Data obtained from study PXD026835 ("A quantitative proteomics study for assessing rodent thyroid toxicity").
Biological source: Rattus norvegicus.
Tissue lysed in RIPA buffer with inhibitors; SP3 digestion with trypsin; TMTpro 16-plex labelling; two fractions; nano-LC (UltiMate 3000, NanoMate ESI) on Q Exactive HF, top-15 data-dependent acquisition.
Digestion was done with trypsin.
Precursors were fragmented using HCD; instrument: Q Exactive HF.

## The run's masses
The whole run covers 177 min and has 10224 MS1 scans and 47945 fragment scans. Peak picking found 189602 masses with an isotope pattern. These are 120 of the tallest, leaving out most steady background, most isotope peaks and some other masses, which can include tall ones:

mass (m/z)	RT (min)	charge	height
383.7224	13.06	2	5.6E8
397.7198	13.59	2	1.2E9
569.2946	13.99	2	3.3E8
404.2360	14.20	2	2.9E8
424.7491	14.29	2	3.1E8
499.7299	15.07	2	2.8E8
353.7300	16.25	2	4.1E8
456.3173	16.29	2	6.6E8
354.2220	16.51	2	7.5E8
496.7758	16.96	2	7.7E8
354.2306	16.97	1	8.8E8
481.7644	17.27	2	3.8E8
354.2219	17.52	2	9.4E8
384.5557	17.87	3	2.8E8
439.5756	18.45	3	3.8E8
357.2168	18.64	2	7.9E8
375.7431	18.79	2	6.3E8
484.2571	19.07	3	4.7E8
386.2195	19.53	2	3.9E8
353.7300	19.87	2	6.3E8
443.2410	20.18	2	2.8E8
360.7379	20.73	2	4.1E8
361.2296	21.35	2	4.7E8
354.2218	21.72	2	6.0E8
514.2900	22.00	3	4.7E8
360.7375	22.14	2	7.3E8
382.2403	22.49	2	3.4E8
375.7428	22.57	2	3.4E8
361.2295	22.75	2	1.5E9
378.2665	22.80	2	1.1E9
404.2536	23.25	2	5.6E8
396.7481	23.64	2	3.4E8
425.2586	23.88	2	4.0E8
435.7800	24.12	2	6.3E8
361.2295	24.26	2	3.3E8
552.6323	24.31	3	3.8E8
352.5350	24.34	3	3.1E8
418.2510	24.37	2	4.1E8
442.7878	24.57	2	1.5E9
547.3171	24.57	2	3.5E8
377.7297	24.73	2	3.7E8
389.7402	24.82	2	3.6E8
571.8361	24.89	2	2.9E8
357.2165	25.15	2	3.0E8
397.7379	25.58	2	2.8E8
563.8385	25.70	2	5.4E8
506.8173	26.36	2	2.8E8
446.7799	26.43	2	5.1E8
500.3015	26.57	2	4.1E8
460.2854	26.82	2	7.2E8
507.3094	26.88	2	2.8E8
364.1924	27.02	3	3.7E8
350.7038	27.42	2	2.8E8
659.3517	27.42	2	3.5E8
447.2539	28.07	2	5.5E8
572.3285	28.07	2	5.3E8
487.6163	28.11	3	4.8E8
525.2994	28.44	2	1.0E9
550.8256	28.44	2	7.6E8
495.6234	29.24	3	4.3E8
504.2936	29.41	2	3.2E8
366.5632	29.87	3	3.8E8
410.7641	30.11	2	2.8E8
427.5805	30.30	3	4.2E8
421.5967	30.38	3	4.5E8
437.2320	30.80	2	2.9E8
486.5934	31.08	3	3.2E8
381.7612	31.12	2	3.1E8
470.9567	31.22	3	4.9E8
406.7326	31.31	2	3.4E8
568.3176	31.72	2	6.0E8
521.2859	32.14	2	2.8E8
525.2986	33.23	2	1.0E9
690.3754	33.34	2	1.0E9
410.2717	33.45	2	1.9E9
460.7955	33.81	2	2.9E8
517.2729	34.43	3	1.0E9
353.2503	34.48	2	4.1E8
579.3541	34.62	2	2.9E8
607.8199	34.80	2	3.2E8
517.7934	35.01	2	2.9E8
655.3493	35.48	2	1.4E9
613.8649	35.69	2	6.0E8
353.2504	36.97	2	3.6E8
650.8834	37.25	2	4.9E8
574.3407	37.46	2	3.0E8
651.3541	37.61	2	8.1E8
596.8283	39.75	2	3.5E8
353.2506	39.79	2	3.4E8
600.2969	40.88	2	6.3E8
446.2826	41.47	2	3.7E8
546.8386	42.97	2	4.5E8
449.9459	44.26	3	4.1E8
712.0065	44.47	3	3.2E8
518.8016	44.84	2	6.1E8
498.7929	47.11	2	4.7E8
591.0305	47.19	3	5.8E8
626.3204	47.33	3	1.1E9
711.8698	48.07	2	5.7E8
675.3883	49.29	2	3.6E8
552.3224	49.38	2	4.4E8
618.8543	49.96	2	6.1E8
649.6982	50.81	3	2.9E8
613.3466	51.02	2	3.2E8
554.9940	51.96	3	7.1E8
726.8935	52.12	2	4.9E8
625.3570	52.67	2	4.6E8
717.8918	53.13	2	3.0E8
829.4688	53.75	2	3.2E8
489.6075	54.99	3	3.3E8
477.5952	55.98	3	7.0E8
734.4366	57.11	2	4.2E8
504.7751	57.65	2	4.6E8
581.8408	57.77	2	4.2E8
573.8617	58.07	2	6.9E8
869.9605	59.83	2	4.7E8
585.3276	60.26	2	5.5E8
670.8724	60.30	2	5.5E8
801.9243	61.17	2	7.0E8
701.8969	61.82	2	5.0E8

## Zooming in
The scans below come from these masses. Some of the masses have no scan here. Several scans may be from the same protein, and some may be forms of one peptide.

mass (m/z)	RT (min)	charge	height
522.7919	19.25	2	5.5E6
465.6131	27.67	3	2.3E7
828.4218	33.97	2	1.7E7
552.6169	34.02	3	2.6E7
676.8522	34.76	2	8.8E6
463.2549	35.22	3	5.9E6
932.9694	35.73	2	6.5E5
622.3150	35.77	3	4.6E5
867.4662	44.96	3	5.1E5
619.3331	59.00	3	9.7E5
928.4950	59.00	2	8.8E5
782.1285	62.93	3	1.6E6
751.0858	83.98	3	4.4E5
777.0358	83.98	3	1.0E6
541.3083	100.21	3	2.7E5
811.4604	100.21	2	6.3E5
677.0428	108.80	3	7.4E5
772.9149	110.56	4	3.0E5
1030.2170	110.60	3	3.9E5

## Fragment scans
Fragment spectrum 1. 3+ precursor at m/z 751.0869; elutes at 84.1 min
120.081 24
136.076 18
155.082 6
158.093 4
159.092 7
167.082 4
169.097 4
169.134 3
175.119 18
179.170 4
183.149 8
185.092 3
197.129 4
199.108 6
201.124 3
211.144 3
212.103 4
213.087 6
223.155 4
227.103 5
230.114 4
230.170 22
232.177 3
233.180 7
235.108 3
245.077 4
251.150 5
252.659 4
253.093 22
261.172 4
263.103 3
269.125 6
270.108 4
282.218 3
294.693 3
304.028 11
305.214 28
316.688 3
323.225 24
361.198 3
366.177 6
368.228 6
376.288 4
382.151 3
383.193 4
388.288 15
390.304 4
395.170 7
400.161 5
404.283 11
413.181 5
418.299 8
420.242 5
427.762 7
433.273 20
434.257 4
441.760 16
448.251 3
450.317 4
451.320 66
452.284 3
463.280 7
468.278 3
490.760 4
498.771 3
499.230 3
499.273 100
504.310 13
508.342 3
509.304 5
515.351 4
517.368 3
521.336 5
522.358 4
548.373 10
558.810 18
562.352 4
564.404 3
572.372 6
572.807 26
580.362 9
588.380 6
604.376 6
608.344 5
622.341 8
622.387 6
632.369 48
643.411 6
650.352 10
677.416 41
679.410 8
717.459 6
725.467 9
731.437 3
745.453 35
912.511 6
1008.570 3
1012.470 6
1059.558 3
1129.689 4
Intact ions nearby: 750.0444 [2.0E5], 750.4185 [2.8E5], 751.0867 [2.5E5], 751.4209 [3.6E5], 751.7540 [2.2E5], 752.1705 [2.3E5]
Explained peaks: 120.081: Imm-F, 183.149: internal LP-CO, 199.108: internal PE-CO, 201.124: internal SL, 211.144: internal LP, 223.155: internal LH-CO, 227.103: internal PE, 235.108: internal DF-CO, 251.150: internal LH, 253.093: internal HD, 263.103: internal DF, 305.214: tag ion, 366.177: internal LHD, 400.161: internal HDF, 433.273: b1, 441.760: b5^2, 451.320: y1, 490.760: b6-NH3^2, 499.230: internal HDFV, 499.273: b6^2, 504.310: b2, 562.352: y2-H2O, 572.807: b7^2, 580.362: y2, 604.376: a3, 622.341: b8^2, 632.369: b3, 677.416: y3, 717.459: a4, 745.453: b4, 1008.570: y6
Hits:
1. (tmtpro)-QAQLHDFVMSLPEK(tmtpro) (0.99)

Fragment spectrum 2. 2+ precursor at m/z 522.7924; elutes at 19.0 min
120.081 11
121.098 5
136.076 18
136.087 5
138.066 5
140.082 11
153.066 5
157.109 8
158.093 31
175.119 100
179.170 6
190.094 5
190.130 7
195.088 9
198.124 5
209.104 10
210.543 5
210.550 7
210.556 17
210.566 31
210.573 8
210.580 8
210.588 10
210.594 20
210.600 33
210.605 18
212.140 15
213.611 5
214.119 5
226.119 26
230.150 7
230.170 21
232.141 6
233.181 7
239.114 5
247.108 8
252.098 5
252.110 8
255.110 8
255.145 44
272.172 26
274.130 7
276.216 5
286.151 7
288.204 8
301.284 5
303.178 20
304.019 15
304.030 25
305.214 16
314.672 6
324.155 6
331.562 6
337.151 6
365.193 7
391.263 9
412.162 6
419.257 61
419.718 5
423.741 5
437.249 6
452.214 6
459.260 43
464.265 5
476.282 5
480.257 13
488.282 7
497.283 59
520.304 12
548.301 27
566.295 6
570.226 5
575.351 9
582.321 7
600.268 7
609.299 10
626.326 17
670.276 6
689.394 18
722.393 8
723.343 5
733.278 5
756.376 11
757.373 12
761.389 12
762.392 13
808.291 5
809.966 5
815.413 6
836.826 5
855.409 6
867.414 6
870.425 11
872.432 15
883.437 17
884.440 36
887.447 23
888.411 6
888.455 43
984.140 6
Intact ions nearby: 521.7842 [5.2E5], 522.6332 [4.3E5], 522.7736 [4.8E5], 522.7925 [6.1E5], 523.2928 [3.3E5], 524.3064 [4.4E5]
Explained peaks: 157.109: y1-H2O, 158.093: y1-NH3, 175.119: y1, 232.141: y2, 286.151: y3-NH3, 303.178: y3, 305.214: tag ion, 391.263: a1, 419.257: b1, 609.299: y6-NH3, 626.326: y6
Hits:
1. (tmtpro)-NPEPAGR (0.25)
2. (tmtpro)-NEPPAGR (0.20)
The peaks leave doubt about the order of one residue pair.

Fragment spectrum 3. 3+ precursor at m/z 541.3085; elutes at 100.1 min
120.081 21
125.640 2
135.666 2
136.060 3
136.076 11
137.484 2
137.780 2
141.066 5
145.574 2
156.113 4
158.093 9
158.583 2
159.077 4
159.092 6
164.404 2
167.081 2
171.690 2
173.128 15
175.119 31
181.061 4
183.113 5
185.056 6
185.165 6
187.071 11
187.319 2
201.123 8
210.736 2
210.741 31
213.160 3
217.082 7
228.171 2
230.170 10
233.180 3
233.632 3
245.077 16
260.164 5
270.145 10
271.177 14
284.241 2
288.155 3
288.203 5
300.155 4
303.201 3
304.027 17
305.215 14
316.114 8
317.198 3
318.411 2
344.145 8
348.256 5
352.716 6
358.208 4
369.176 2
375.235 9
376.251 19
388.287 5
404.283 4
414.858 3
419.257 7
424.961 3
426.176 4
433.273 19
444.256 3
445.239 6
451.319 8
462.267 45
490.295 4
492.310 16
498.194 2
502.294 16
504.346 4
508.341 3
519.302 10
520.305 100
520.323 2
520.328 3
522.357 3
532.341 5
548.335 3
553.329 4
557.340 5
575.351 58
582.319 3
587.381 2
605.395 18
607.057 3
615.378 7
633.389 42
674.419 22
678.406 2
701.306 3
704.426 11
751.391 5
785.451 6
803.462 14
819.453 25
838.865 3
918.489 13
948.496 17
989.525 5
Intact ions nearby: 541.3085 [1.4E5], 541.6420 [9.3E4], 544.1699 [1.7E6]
Explained peaks: 158.093: y1-NH3, 159.077: internal AD-CO, 173.128: internal SI-CO, 175.119: y1, 183.113: internal SI-H2O, 185.165: internal VL-CO, 187.071: internal AD, 201.123: internal SI, 213.160: internal VL, 217.082: internal DE-CO, 245.077: internal DE, 270.145: internal LSS-H2O, 271.177: y2-NH3, 288.155: internal LSS, 288.203: y2, 300.155: internal IAD, 305.215: tag ion, 316.114: internal ADE, 344.145: internal DEV, 348.256: a1, 358.208: y3-NH3, 375.235: y3, 376.251: b1, 433.273: b2, 444.256: y4-H2O, 445.239: y4-NH3, 462.267: y4, 492.310: a3, 502.294: b3-H2O, 520.305: b3, 557.340: y5-H2O, 575.351: y5, 605.395: a4, 615.378: b4-H2O, 633.389: b4, 674.419: y6, 704.426: b5, 785.451: y7-H2O, 803.462: y7, 819.453: b6, 918.489: y8, 948.496: b7, 989.525: y9
Hits:
1. (tmtpro)-AGSIADEVLSSIR (0.99)

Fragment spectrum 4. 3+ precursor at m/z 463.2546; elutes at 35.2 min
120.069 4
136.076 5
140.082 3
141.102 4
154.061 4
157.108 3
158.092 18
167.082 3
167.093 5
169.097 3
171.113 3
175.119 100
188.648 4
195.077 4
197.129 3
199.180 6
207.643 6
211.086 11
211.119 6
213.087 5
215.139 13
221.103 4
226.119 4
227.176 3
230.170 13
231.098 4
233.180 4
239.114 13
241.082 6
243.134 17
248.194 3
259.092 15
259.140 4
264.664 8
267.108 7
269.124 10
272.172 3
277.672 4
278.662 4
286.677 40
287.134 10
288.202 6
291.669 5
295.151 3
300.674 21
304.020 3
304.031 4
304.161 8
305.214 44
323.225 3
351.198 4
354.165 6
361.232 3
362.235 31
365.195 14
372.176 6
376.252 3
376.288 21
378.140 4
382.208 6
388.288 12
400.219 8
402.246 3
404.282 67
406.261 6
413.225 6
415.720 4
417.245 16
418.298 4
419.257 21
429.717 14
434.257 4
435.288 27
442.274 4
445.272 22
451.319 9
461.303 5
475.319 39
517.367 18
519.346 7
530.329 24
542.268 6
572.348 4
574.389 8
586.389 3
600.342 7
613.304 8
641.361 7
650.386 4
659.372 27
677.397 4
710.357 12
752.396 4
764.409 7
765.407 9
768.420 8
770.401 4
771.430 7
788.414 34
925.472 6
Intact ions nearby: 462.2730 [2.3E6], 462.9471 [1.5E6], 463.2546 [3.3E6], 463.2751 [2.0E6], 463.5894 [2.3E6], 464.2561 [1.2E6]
Explained peaks: 157.108: y1-H2O, 158.092: y1-NH3, 175.119: y1, 287.134: y2-NH3, 291.669: b3-H2O^2, 300.674: b3^2, 304.161: y2, 305.214: tag ion, 354.165: internal EEL-H2O, 362.235: b1, 365.195: b4^2, 372.176: internal EEL, 400.219: y3-NH3, 417.245: y3, 429.717: b5^2, 435.288: a2, 445.272: b2-H2O, 530.329: y4, 572.348: a3, 600.342: b3, 641.361: y5-H2O, 659.372: y5, 770.401: y6-H2O, 788.414: y6, 925.472: y7
Hits:
1. (tmtpro)-GTHEELLER (0.99)

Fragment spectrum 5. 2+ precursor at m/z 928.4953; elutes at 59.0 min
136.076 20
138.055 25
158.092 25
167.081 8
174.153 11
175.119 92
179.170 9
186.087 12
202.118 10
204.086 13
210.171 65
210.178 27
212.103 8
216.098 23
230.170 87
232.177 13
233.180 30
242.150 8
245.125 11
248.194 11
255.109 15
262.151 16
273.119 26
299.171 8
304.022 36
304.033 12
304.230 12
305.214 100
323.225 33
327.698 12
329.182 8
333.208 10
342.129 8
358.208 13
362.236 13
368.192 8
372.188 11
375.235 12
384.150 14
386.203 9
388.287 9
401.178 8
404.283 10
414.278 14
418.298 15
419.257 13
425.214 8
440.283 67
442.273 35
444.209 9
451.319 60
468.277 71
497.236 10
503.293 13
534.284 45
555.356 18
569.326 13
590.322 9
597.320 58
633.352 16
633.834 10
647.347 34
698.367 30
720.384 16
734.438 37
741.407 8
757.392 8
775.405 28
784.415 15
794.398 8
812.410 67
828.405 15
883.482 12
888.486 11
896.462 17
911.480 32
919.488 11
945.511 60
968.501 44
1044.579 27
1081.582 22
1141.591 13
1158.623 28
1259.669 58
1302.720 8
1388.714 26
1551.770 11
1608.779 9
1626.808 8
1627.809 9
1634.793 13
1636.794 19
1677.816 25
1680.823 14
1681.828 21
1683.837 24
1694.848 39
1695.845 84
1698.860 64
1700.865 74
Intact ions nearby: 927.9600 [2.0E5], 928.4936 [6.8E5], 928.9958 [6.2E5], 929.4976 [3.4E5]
Explained peaks: 136.076: Imm-Y, 158.092: y1-NH3, 175.119: y1, 245.125: y2-NH3, 255.109: internal QGS-H2O, 262.151: y2, 273.119: internal QGS, 299.171: internal GIQ, 305.214: tag ion, 329.182: internal SQL, 358.208: y3-NH3, 372.188: internal TNVG, 375.235: y3, 386.203: internal IQGS, 401.178: internal QGSQ, 440.283: a1, 444.209: internal ETNV, 468.277: b1, 503.293: y4, 569.326: a2, 590.322: y5, 597.320: b2, 647.347: y6, 698.367: b3, 757.392: y7-H2O, 775.405: y7, 784.415: a4, 794.398: b4-H2O, 812.410: b4, 883.482: a5, 888.486: y8, 911.480: b5, 919.488: p-H2O^2, 945.511: y9, 968.501: b6, 1044.579: y10, 1081.582: b7, 1141.591: y11-NH3, 1158.623: y11, 1259.669: y12, 1388.714: y13
Hits:
1. (tmtpro)-YETNVGIQGSQLSR (0.99)

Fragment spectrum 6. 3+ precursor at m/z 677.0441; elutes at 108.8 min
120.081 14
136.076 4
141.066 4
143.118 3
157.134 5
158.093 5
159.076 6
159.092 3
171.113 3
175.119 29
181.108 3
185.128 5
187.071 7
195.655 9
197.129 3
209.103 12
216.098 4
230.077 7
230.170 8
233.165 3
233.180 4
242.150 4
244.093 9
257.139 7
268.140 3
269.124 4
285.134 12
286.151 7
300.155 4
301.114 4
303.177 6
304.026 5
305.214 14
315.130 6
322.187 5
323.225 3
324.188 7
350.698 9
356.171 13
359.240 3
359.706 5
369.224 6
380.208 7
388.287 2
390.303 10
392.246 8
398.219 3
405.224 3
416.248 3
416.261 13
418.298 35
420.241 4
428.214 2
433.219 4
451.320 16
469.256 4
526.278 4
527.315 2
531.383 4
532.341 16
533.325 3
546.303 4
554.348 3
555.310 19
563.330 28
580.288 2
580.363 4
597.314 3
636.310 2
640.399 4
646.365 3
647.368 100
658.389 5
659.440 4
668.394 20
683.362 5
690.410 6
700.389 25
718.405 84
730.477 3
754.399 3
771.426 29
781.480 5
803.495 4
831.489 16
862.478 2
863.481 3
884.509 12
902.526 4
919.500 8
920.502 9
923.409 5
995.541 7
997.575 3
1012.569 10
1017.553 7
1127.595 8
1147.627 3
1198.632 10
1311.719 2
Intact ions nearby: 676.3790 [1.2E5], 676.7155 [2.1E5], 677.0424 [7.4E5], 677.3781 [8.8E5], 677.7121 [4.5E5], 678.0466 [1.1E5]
Explained peaks: 120.081: Imm-F, 157.134: internal AI-CO, 158.093: y1-NH3, 159.076: internal DA-CO, 175.119: y1, 181.108: internal AH-CO, 185.128: internal AI, 187.071: internal DA, 209.103: internal AH, 216.098: internal DQ-CO, 230.077: internal ND, 242.150: internal QL, 244.093: internal DQ, 257.139: internal HF-CO, 285.134: internal HF, 286.151: y2-NH3, 300.155: internal DAI, 301.114: internal NDA, 303.177: y2, 305.214: tag ion, 315.130: internal ADQ, 322.187: internal LAH, 350.698: y5^2, 356.171: internal AHF, 390.303: a1, 398.219: internal HFL, 416.261: y3, 418.298: b1, 428.214: internal IADQ, 469.256: internal LAHF, 526.278: internal HFLQ, 532.341: b2, 546.303: y4-NH3, 563.330: y4, 647.368: b3, 683.362: y5-NH3, 690.410: a4, 700.389: y5, 718.405: b4, 754.399: y6-NH3, 771.426: y6, 803.495: a5, 831.489: b5, 884.509: y7, 902.526: b6, 919.500: b14-NH3^2, 995.541: y8-NH3, 1012.569: y8, 1017.553: b7, 1127.595: y9, 1198.632: y10, 1311.719: y11
Hits:
1. (tmtpro)-INDAIADQLAHFLQR (0.99)

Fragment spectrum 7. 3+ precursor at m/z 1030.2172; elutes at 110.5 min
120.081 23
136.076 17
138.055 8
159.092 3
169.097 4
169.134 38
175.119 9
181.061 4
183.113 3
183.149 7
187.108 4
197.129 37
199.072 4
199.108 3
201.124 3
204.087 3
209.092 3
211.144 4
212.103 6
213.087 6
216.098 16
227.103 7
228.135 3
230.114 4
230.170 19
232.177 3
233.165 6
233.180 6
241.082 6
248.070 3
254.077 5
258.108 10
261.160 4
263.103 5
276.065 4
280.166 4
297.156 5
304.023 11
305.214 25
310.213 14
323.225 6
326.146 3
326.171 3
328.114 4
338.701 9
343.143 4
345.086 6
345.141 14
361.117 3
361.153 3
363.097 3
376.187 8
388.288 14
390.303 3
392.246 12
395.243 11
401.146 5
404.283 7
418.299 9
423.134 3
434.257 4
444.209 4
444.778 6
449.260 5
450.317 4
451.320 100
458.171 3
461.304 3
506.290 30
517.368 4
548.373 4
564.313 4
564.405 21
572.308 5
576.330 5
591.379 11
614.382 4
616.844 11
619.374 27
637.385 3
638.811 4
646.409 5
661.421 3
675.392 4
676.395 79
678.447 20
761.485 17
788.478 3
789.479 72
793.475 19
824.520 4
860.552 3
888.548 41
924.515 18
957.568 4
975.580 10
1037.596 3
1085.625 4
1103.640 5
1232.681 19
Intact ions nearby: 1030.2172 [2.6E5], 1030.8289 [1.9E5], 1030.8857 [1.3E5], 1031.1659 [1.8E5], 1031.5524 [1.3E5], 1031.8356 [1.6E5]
Explained peaks: 120.081: Imm-F, 169.097: internal VS-H2O, 169.134: internal PV-CO, 183.113: internal SI-H2O, 187.108: internal VS, 197.129: internal PV, 199.108: internal EP-CO, 201.124: internal SI, 209.092: internal EP-H2O, 216.098: internal SQ, 227.103: internal EP, 228.135: internal NI, 230.114: internal QE-CO, 233.165: internal LF-CO, 248.070: internal C(cam)S, 258.108: internal QE, 261.160: internal LF, 263.103: internal FD, 276.065: internal DC(cam), 305.214: tag ion, 310.213: internal PVL, 326.171: internal EPV, 343.143: internal C(cam)SI-H2O, 345.086: internal DC(cam)S-H2O, 345.141: internal SQE, 361.117: internal MDN, 361.153: internal C(cam)SI, 363.097: internal DC(cam)S, 376.187: internal LFD, 392.246: b1, 423.134: internal FDC(cam), 444.209: internal VSQE, 451.320: y1, 506.290: b2, 564.405: y2, 572.308: internal PVLFD, 591.379: a3, 619.374: b3, 661.421: y3-NH3, 676.395: b4, 678.447: y3, 761.485: a5, 789.479: b5, 793.475: y4, 860.552: a6, 888.548: b6, 924.515: y5, 957.568: b7-H2O, 975.580: b7, 1037.596: y6, 1085.625: b8-H2O, 1103.640: b8, 1232.681: b9
Hits:
1. (tmtpro)-SNIGIVSQEPVLFDC(cam)SIMDNIK(tmtpro) picked at isotope +1 (0.99)

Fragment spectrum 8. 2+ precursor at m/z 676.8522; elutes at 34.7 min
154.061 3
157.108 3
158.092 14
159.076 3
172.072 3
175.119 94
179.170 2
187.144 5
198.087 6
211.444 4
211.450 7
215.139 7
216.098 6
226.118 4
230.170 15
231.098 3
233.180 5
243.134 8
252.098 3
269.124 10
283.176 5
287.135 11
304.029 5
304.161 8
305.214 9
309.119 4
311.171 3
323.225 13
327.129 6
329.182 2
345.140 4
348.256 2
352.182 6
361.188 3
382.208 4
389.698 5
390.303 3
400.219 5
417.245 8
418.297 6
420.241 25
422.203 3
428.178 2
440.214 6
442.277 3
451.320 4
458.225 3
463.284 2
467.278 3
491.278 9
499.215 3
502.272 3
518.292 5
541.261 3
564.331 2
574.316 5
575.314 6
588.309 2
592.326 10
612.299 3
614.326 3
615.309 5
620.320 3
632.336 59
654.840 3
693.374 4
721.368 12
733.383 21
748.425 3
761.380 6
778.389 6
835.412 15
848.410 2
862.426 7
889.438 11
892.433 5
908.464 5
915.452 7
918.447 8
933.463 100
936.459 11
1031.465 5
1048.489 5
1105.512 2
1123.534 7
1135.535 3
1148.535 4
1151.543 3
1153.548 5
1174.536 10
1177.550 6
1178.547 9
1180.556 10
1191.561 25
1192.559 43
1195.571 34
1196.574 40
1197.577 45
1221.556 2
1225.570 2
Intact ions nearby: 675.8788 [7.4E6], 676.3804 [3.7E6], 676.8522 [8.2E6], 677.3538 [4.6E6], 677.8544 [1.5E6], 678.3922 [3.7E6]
Explained peaks: 157.108: y1-H2O, 158.092: y1-NH3, 159.076: internal GT, 175.119: y1, 187.144: internal TL-CO, 198.087: internal GGT-H2O, 215.139: internal TL, 216.098: internal GGT, 231.098: internal TE, 243.134: internal LE, 287.135: y2-NH3, 304.161: y2, 305.214: tag ion, 329.182: internal GGTL, 345.140: internal TEGG, 400.219: y3-NH3, 417.245: y3, 420.241: b1, 458.225: y9-H2O^2, 463.284: a2, 491.278: b2, 518.292: y4, 564.331: a3, 574.316: b3-H2O, 575.314: y5, 592.326: b3, 614.326: y6-H2O, 615.309: y6-NH3, 632.336: y6, 693.374: a4, 721.368: b4, 761.380: y7, 778.389: b5, 835.412: b6, 862.426: y8, 908.464: a7, 915.452: y9-H2O, 918.447: b7-H2O, 933.463: y9, 936.459: b7
Hits:
1. (tmtpro)-DATEGGTLER (0.99)

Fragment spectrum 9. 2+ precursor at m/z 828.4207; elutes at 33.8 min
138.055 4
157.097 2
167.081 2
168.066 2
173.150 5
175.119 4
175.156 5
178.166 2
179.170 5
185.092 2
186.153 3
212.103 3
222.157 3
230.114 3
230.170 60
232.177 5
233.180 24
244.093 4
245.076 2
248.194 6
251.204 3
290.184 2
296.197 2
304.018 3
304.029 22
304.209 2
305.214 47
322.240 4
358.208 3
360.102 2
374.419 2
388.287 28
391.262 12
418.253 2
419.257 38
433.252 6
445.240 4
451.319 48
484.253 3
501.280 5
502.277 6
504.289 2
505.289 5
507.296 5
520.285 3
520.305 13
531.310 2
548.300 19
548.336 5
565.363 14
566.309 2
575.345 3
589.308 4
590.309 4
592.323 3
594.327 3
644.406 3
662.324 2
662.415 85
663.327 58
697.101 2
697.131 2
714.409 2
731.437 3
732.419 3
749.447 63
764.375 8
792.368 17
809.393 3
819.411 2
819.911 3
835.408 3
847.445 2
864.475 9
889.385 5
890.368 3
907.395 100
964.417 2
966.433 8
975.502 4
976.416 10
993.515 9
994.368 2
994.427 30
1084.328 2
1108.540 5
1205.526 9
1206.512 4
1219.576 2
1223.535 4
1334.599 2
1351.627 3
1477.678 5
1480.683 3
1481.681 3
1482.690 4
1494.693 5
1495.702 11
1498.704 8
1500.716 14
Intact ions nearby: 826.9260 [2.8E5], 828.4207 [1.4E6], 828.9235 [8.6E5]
Explained peaks: 157.097: internal SP-CO, 167.081: internal SP-H2O, 185.092: internal SP, 212.103: internal PN, 245.076: internal ED, 305.214: tag ion, 360.102: internal DED, 391.262: a1, 419.257: b1, 451.319: y1, 520.305: a2, 548.300: b2, 548.336: y2-NH3, 565.363: y2, 644.406: y3-H2O, 662.415: y3, 663.327: b3, 731.437: y4-H2O, 732.419: y4-NH3, 749.447: y4, 764.375: a4, 792.368: b4, 819.411: p-H2O^2, 819.911: p-NH3^2, 847.445: y5-NH3, 864.475: y5, 889.385: b5-H2O, 890.368: b5-NH3, 907.395: b5, 966.433: a6, 975.502: y6-H2O, 976.416: b6-H2O, 993.515: y6, 994.427: b6, 1108.540: y7, 1205.526: b8, 1219.576: y8-H2O
Hits:
1. (tmtpro)-NEDEDSPNK(tmtpro) (0.99)

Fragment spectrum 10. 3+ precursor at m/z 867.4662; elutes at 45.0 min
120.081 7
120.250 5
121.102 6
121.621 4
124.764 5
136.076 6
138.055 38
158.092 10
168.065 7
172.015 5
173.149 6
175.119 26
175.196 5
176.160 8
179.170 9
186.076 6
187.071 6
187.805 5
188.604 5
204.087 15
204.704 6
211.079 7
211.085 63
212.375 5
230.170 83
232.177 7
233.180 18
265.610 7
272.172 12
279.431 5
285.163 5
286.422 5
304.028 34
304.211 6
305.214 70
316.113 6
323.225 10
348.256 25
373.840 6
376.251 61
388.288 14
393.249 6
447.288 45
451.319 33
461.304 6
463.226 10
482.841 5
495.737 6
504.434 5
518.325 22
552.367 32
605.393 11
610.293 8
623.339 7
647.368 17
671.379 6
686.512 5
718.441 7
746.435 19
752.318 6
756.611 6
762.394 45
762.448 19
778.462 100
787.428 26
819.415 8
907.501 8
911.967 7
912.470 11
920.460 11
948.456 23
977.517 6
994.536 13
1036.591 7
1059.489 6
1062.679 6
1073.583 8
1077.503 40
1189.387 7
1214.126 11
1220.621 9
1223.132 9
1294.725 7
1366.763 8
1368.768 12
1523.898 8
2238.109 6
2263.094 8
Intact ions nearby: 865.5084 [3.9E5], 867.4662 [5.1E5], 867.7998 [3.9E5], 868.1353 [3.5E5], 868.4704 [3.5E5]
Explained peaks: 305.214: tag ion, 316.113: internal AED, 348.256: a1, 376.251: b1, 447.288: b2, 451.319: y1, 518.325: b3, 552.367: y2, 647.368: b4, 746.435: internal EPK(tmtpro)S, 762.394: b5, 762.448: y8^2, 778.462: y4, 819.415: b6, 907.501: y5, 911.967: b12^2, 912.470: b12^2 M+1, 920.460: a7, 948.456: b7, 977.517: y12^2, 994.536: y6, 1059.489: b8-H2O, 1077.503: b8, 1523.898: y8
Hits:
1. (tmtpro)-AAAEDGEEPK(tmtpro)SEPETK(tmtpro) (0.99)

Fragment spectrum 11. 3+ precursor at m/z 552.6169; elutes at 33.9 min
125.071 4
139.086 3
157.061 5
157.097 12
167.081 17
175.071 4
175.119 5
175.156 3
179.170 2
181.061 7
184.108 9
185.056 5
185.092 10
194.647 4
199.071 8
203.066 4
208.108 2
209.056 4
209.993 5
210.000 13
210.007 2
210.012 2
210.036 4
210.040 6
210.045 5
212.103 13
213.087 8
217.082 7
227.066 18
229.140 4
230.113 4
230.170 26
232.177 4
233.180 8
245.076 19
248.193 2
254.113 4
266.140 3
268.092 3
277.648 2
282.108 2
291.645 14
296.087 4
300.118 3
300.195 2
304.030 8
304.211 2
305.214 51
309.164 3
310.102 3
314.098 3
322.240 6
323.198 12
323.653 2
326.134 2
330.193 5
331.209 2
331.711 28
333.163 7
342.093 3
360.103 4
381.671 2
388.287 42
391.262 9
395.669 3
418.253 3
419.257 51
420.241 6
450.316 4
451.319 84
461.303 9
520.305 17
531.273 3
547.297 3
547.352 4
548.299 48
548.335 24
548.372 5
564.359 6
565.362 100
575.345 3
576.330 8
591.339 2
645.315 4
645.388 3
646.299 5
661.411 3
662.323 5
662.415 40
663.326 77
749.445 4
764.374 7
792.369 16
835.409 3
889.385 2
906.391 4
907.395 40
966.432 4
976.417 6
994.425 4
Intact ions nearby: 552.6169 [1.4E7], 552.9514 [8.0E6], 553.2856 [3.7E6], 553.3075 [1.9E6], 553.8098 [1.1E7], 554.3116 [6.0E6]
The same neutral mass as scan 9, in a different charge state and at about the same time. The peaks in common include that scan's b3, b4, b5, b6, y1, y2, y3 and y4.
Explained peaks: 157.097: internal SP-CO, 167.081: internal SP-H2O, 175.071: internal DS-CO, 184.108: internal PN-CO, 185.056: internal DS-H2O, 185.092: internal SP, 203.066: internal DS, 212.103: internal PN, 217.082: internal ED-CO, 227.066: internal ED-H2O, 245.076: internal ED, 282.108: internal DSP-H2O, 300.118: internal DSP, 305.214: tag ion, 323.198: y3-NH3^2, 331.711: y3^2, 342.093: internal DED-H2O, 360.103: internal DED, 391.262: a1, 419.257: b1, 451.319: y1, 520.305: a2, 531.273: b2-NH3, 547.352: y2-H2O, 548.299: b2, 548.335: y2-NH3, 565.362: y2, 645.315: b3-H2O, 645.388: y3-NH3, 646.299: b3-NH3, 662.415: y3, 663.326: b3, 749.445: y4, 764.374: a4, 792.369: b4, 889.385: b5-H2O, 907.395: b5, 966.432: a6, 976.417: b6-H2O, 994.425: b6
Hits:
1. (tmtpro)-NEDEDSPNK(tmtpro) (0.99)

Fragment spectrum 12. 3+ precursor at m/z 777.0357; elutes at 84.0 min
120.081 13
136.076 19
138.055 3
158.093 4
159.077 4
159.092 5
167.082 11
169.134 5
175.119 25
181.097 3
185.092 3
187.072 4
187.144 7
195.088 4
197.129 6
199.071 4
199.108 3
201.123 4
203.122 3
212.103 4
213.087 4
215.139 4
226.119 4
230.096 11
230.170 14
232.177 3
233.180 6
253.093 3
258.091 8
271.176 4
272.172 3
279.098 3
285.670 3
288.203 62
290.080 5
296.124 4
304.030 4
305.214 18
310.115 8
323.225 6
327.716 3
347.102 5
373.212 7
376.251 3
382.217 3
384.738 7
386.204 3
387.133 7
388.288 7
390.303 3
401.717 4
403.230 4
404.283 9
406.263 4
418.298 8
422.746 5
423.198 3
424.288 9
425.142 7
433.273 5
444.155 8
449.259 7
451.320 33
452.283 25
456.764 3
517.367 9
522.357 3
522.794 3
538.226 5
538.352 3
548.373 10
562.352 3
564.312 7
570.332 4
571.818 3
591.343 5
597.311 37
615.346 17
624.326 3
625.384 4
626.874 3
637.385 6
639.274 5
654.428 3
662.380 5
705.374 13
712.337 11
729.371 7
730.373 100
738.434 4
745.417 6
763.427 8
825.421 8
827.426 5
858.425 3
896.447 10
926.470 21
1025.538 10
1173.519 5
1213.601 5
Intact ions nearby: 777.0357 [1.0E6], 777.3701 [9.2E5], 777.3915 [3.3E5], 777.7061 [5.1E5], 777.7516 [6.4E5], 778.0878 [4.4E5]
Explained peaks: 120.081: Imm-F, 136.076: Imm-Y, 158.093: y1-NH3, 159.077: internal EG-CO, 175.119: y1, 185.092: internal DP-CO, 187.072: internal EG, 187.144: internal TL-CO, 195.088: internal GH, 197.129: internal TL-H2O, 201.123: internal VT, 213.087: internal DP, 215.139: internal TL, 230.096: internal PC(cam)-CO, 253.093: internal HD, 258.091: internal PC(cam), 271.176: y2-NH3, 279.098: internal YD, 288.203: y2, 290.080: internal C(cam)E, 305.214: tag ion, 310.115: internal DGH, 347.102: internal C(cam)EG, 386.204: y3-NH3, 387.133: internal PC(cam)E, 403.230: y3, 423.198: internal LDGH, 424.288: a1, 425.142: internal DGHD, 444.155: internal PC(cam)EG, 452.283: b1, 597.311: y5, 615.346: b2, 712.337: y6, 730.373: b3, 825.421: y7, 827.426: b4, 926.470: y8, 1025.538: y9, 1173.519: b7, 1213.601: y11
Hits:
1. (tmtpro)-FYDPC(cam)EGMVTLDGHDIR (0.99)

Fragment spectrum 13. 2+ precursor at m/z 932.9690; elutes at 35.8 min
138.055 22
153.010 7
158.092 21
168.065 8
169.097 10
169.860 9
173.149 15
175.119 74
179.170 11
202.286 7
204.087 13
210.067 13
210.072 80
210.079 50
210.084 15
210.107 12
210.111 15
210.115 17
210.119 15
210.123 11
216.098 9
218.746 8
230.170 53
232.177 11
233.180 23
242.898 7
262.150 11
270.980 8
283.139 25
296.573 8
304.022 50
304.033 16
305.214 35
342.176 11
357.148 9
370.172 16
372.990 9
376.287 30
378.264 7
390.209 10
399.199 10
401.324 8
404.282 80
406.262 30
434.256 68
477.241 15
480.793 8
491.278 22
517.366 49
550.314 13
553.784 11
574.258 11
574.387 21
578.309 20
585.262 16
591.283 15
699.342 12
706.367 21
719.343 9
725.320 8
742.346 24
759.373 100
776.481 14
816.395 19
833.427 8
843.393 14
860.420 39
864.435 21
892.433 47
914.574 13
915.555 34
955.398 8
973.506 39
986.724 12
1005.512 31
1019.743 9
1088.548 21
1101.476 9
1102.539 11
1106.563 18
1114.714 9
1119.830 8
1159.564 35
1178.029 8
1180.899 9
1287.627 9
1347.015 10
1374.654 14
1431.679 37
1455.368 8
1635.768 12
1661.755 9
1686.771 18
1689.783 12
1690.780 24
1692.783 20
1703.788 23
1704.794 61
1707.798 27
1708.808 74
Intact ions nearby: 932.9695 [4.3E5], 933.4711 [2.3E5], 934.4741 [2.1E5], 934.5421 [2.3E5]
Explained peaks: 158.092: y1-NH3, 175.119: y1, 262.150: y2, 283.139: internal PAN, 305.214: tag ion, 370.172: internal PANS, 390.209: y3, 406.262: a1, 434.256: b1, 477.241: y4, 491.278: b2, 550.314: a3, 574.258: y5-NH3, 578.309: b3, 585.262: internal PANSQS, 591.283: y5, 706.367: b4, 742.346: y7-NH3, 759.373: y7, 843.393: y8-NH3, 860.420: y8, 864.435: a6, 892.433: b6, 973.506: y9, 1005.512: b7, 1088.548: b8-H2O, 1102.539: y10, 1106.563: b8, 1159.564: y11, 1287.627: y12, 1374.654: y13, 1431.679: y14
Hits:
1. (tmtpro)-EGSQGELTPANSQSR (0.99)

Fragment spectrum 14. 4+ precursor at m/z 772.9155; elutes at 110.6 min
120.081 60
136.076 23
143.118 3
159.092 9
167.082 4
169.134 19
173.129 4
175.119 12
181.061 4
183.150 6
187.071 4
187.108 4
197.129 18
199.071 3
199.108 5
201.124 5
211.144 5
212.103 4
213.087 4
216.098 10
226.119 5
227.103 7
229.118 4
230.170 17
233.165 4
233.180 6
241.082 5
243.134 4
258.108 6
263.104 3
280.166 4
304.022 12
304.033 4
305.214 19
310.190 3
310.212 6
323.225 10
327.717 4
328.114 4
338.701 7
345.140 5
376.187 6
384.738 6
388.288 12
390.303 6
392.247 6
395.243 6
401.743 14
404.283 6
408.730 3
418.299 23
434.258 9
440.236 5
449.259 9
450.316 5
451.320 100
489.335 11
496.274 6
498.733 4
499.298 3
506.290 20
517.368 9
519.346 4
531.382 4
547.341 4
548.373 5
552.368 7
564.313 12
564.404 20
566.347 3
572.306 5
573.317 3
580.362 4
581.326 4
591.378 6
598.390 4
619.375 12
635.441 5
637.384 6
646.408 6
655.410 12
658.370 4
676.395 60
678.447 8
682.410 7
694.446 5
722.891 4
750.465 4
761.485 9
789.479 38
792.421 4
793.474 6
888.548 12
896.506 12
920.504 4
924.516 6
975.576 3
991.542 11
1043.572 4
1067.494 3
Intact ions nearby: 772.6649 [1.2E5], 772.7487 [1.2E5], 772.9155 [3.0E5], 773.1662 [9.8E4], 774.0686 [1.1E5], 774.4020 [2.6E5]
Explained peaks: 120.081: Imm-F, 305.214: tag ion, 310.212: internal PVL, 345.140: internal SQE, 376.187: internal LFD, 392.247: b1, 451.320: y1, 506.290: b2, 564.404: y2, 572.306: internal PVLFD, 591.378: a3, 619.375: b3, 676.395: b4, 678.447: y3, 761.485: a5, 789.479: b5, 793.474: y4, 888.548: b6, 924.516: y5, 975.576: b7
Hits:
1. (tmtpro)-SNIGIVSQEPVLFDC(cam)SIMDNIK(tmtpro) picked at isotope +1 (0.99)

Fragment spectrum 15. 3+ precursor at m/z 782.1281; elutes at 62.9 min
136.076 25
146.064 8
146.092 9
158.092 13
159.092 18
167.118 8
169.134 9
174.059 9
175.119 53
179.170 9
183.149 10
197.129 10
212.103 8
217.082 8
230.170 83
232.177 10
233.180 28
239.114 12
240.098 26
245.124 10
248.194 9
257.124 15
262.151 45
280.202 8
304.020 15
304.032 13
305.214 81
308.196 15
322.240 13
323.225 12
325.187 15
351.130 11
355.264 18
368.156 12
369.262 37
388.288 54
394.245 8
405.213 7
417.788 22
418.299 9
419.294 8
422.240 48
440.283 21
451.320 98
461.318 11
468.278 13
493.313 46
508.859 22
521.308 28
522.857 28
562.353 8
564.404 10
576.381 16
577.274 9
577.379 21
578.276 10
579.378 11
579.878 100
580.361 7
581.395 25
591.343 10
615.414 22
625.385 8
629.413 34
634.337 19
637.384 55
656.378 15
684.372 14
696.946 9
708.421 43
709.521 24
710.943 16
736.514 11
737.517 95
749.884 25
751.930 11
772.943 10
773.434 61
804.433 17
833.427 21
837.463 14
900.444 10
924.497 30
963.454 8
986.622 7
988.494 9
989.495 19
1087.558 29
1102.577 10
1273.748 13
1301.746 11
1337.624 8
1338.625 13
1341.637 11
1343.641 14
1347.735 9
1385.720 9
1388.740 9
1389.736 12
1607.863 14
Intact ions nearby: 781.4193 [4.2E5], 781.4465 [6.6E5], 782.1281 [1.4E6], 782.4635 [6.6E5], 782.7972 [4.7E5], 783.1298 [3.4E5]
Explained peaks: 136.076: Imm-Y, 305.214: tag ion, 308.196: internal PPI, 325.187: internal PIN, 369.262: b1^2, 417.788: b2^2, 422.240: internal PPIN, 451.320: y1, 521.308: internal PPINV, 522.857: b4^2, 562.353: y2-H2O, 579.878: b5^2, 580.361: y2, 629.413: b6^2, 637.384: y3, 684.372: internal PPINVY, 708.421: y4, 709.521: a1, 710.943: b7^2, 737.517: b1, 804.433: y12^2, 837.463: y5, 924.497: y6, 1087.558: y7, 1607.863: y12
Hits:
1. (tmtpro)-K(tmtpro)PPINVYSEAGEK(tmtpro) (0.99)

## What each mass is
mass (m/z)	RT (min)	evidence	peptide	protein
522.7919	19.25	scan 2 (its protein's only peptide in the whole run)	(tmtpro)-NPEPAGR (only a guess)	Zfhx2, if the peptide is right (rests on one peptide)
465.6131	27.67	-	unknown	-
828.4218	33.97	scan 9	(tmtpro)-NEDEDSPNK(tmtpro)	Rpl31
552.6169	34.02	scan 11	(tmtpro)-NEDEDSPNK(tmtpro)	Rpl31
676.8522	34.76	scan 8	(tmtpro)-DATEGGTLER	Abcb11
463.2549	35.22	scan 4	(tmtpro)-GTHEELLER	Abcb11
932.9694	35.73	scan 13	(tmtpro)-EGSQGELTPANSQSR	Gps1
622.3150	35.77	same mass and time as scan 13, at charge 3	(tmtpro)-EGSQGELTPANSQSR	Gps1
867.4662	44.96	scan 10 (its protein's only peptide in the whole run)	(tmtpro)-AAAEDGEEPK(tmtpro)SEPETK(tmtpro)	Apex1 (rests on one peptide)
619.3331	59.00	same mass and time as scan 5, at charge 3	(tmtpro)-YETNVGIQGSQLSR	Abcb11
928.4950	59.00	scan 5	(tmtpro)-YETNVGIQGSQLSR	Abcb11
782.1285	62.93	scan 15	(tmtpro)-K(tmtpro)PPINVYSEAGEK(tmtpro)	Abcb11
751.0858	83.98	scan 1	(tmtpro)-QAQLHDFVMSLPEK(tmtpro)	Abcb11
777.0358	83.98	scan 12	(tmtpro)-FYDPC(cam)EGMVTLDGHDIR	Abcb11
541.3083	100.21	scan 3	(tmtpro)-AGSIADEVLSSIR	Abcb11
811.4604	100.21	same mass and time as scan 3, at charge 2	(tmtpro)-AGSIADEVLSSIR	Abcb11
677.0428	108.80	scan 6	(tmtpro)-INDAIADQLAHFLQR	Abcb11
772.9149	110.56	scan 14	(tmtpro)-SNIGIVSQEPVLFDC(cam)SIMDNIK(tmtpro) picked at isotope +1	Abcb11
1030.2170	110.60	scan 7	(tmtpro)-SNIGIVSQEPVLFDC(cam)SIMDNIK(tmtpro) picked at isotope +1	Abcb11

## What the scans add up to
- Scans 1, 3, 4, 5, 6, 7, 8, 12, 14 and 15: 9 peptides of Bile salt export pump (Abcb11, O70127). These scans cover residues 209-223, 277-289, 471-487, 638-646, 673-682, 1058-1070, 1154-1175 and 1194-1221 of its 1321 residues.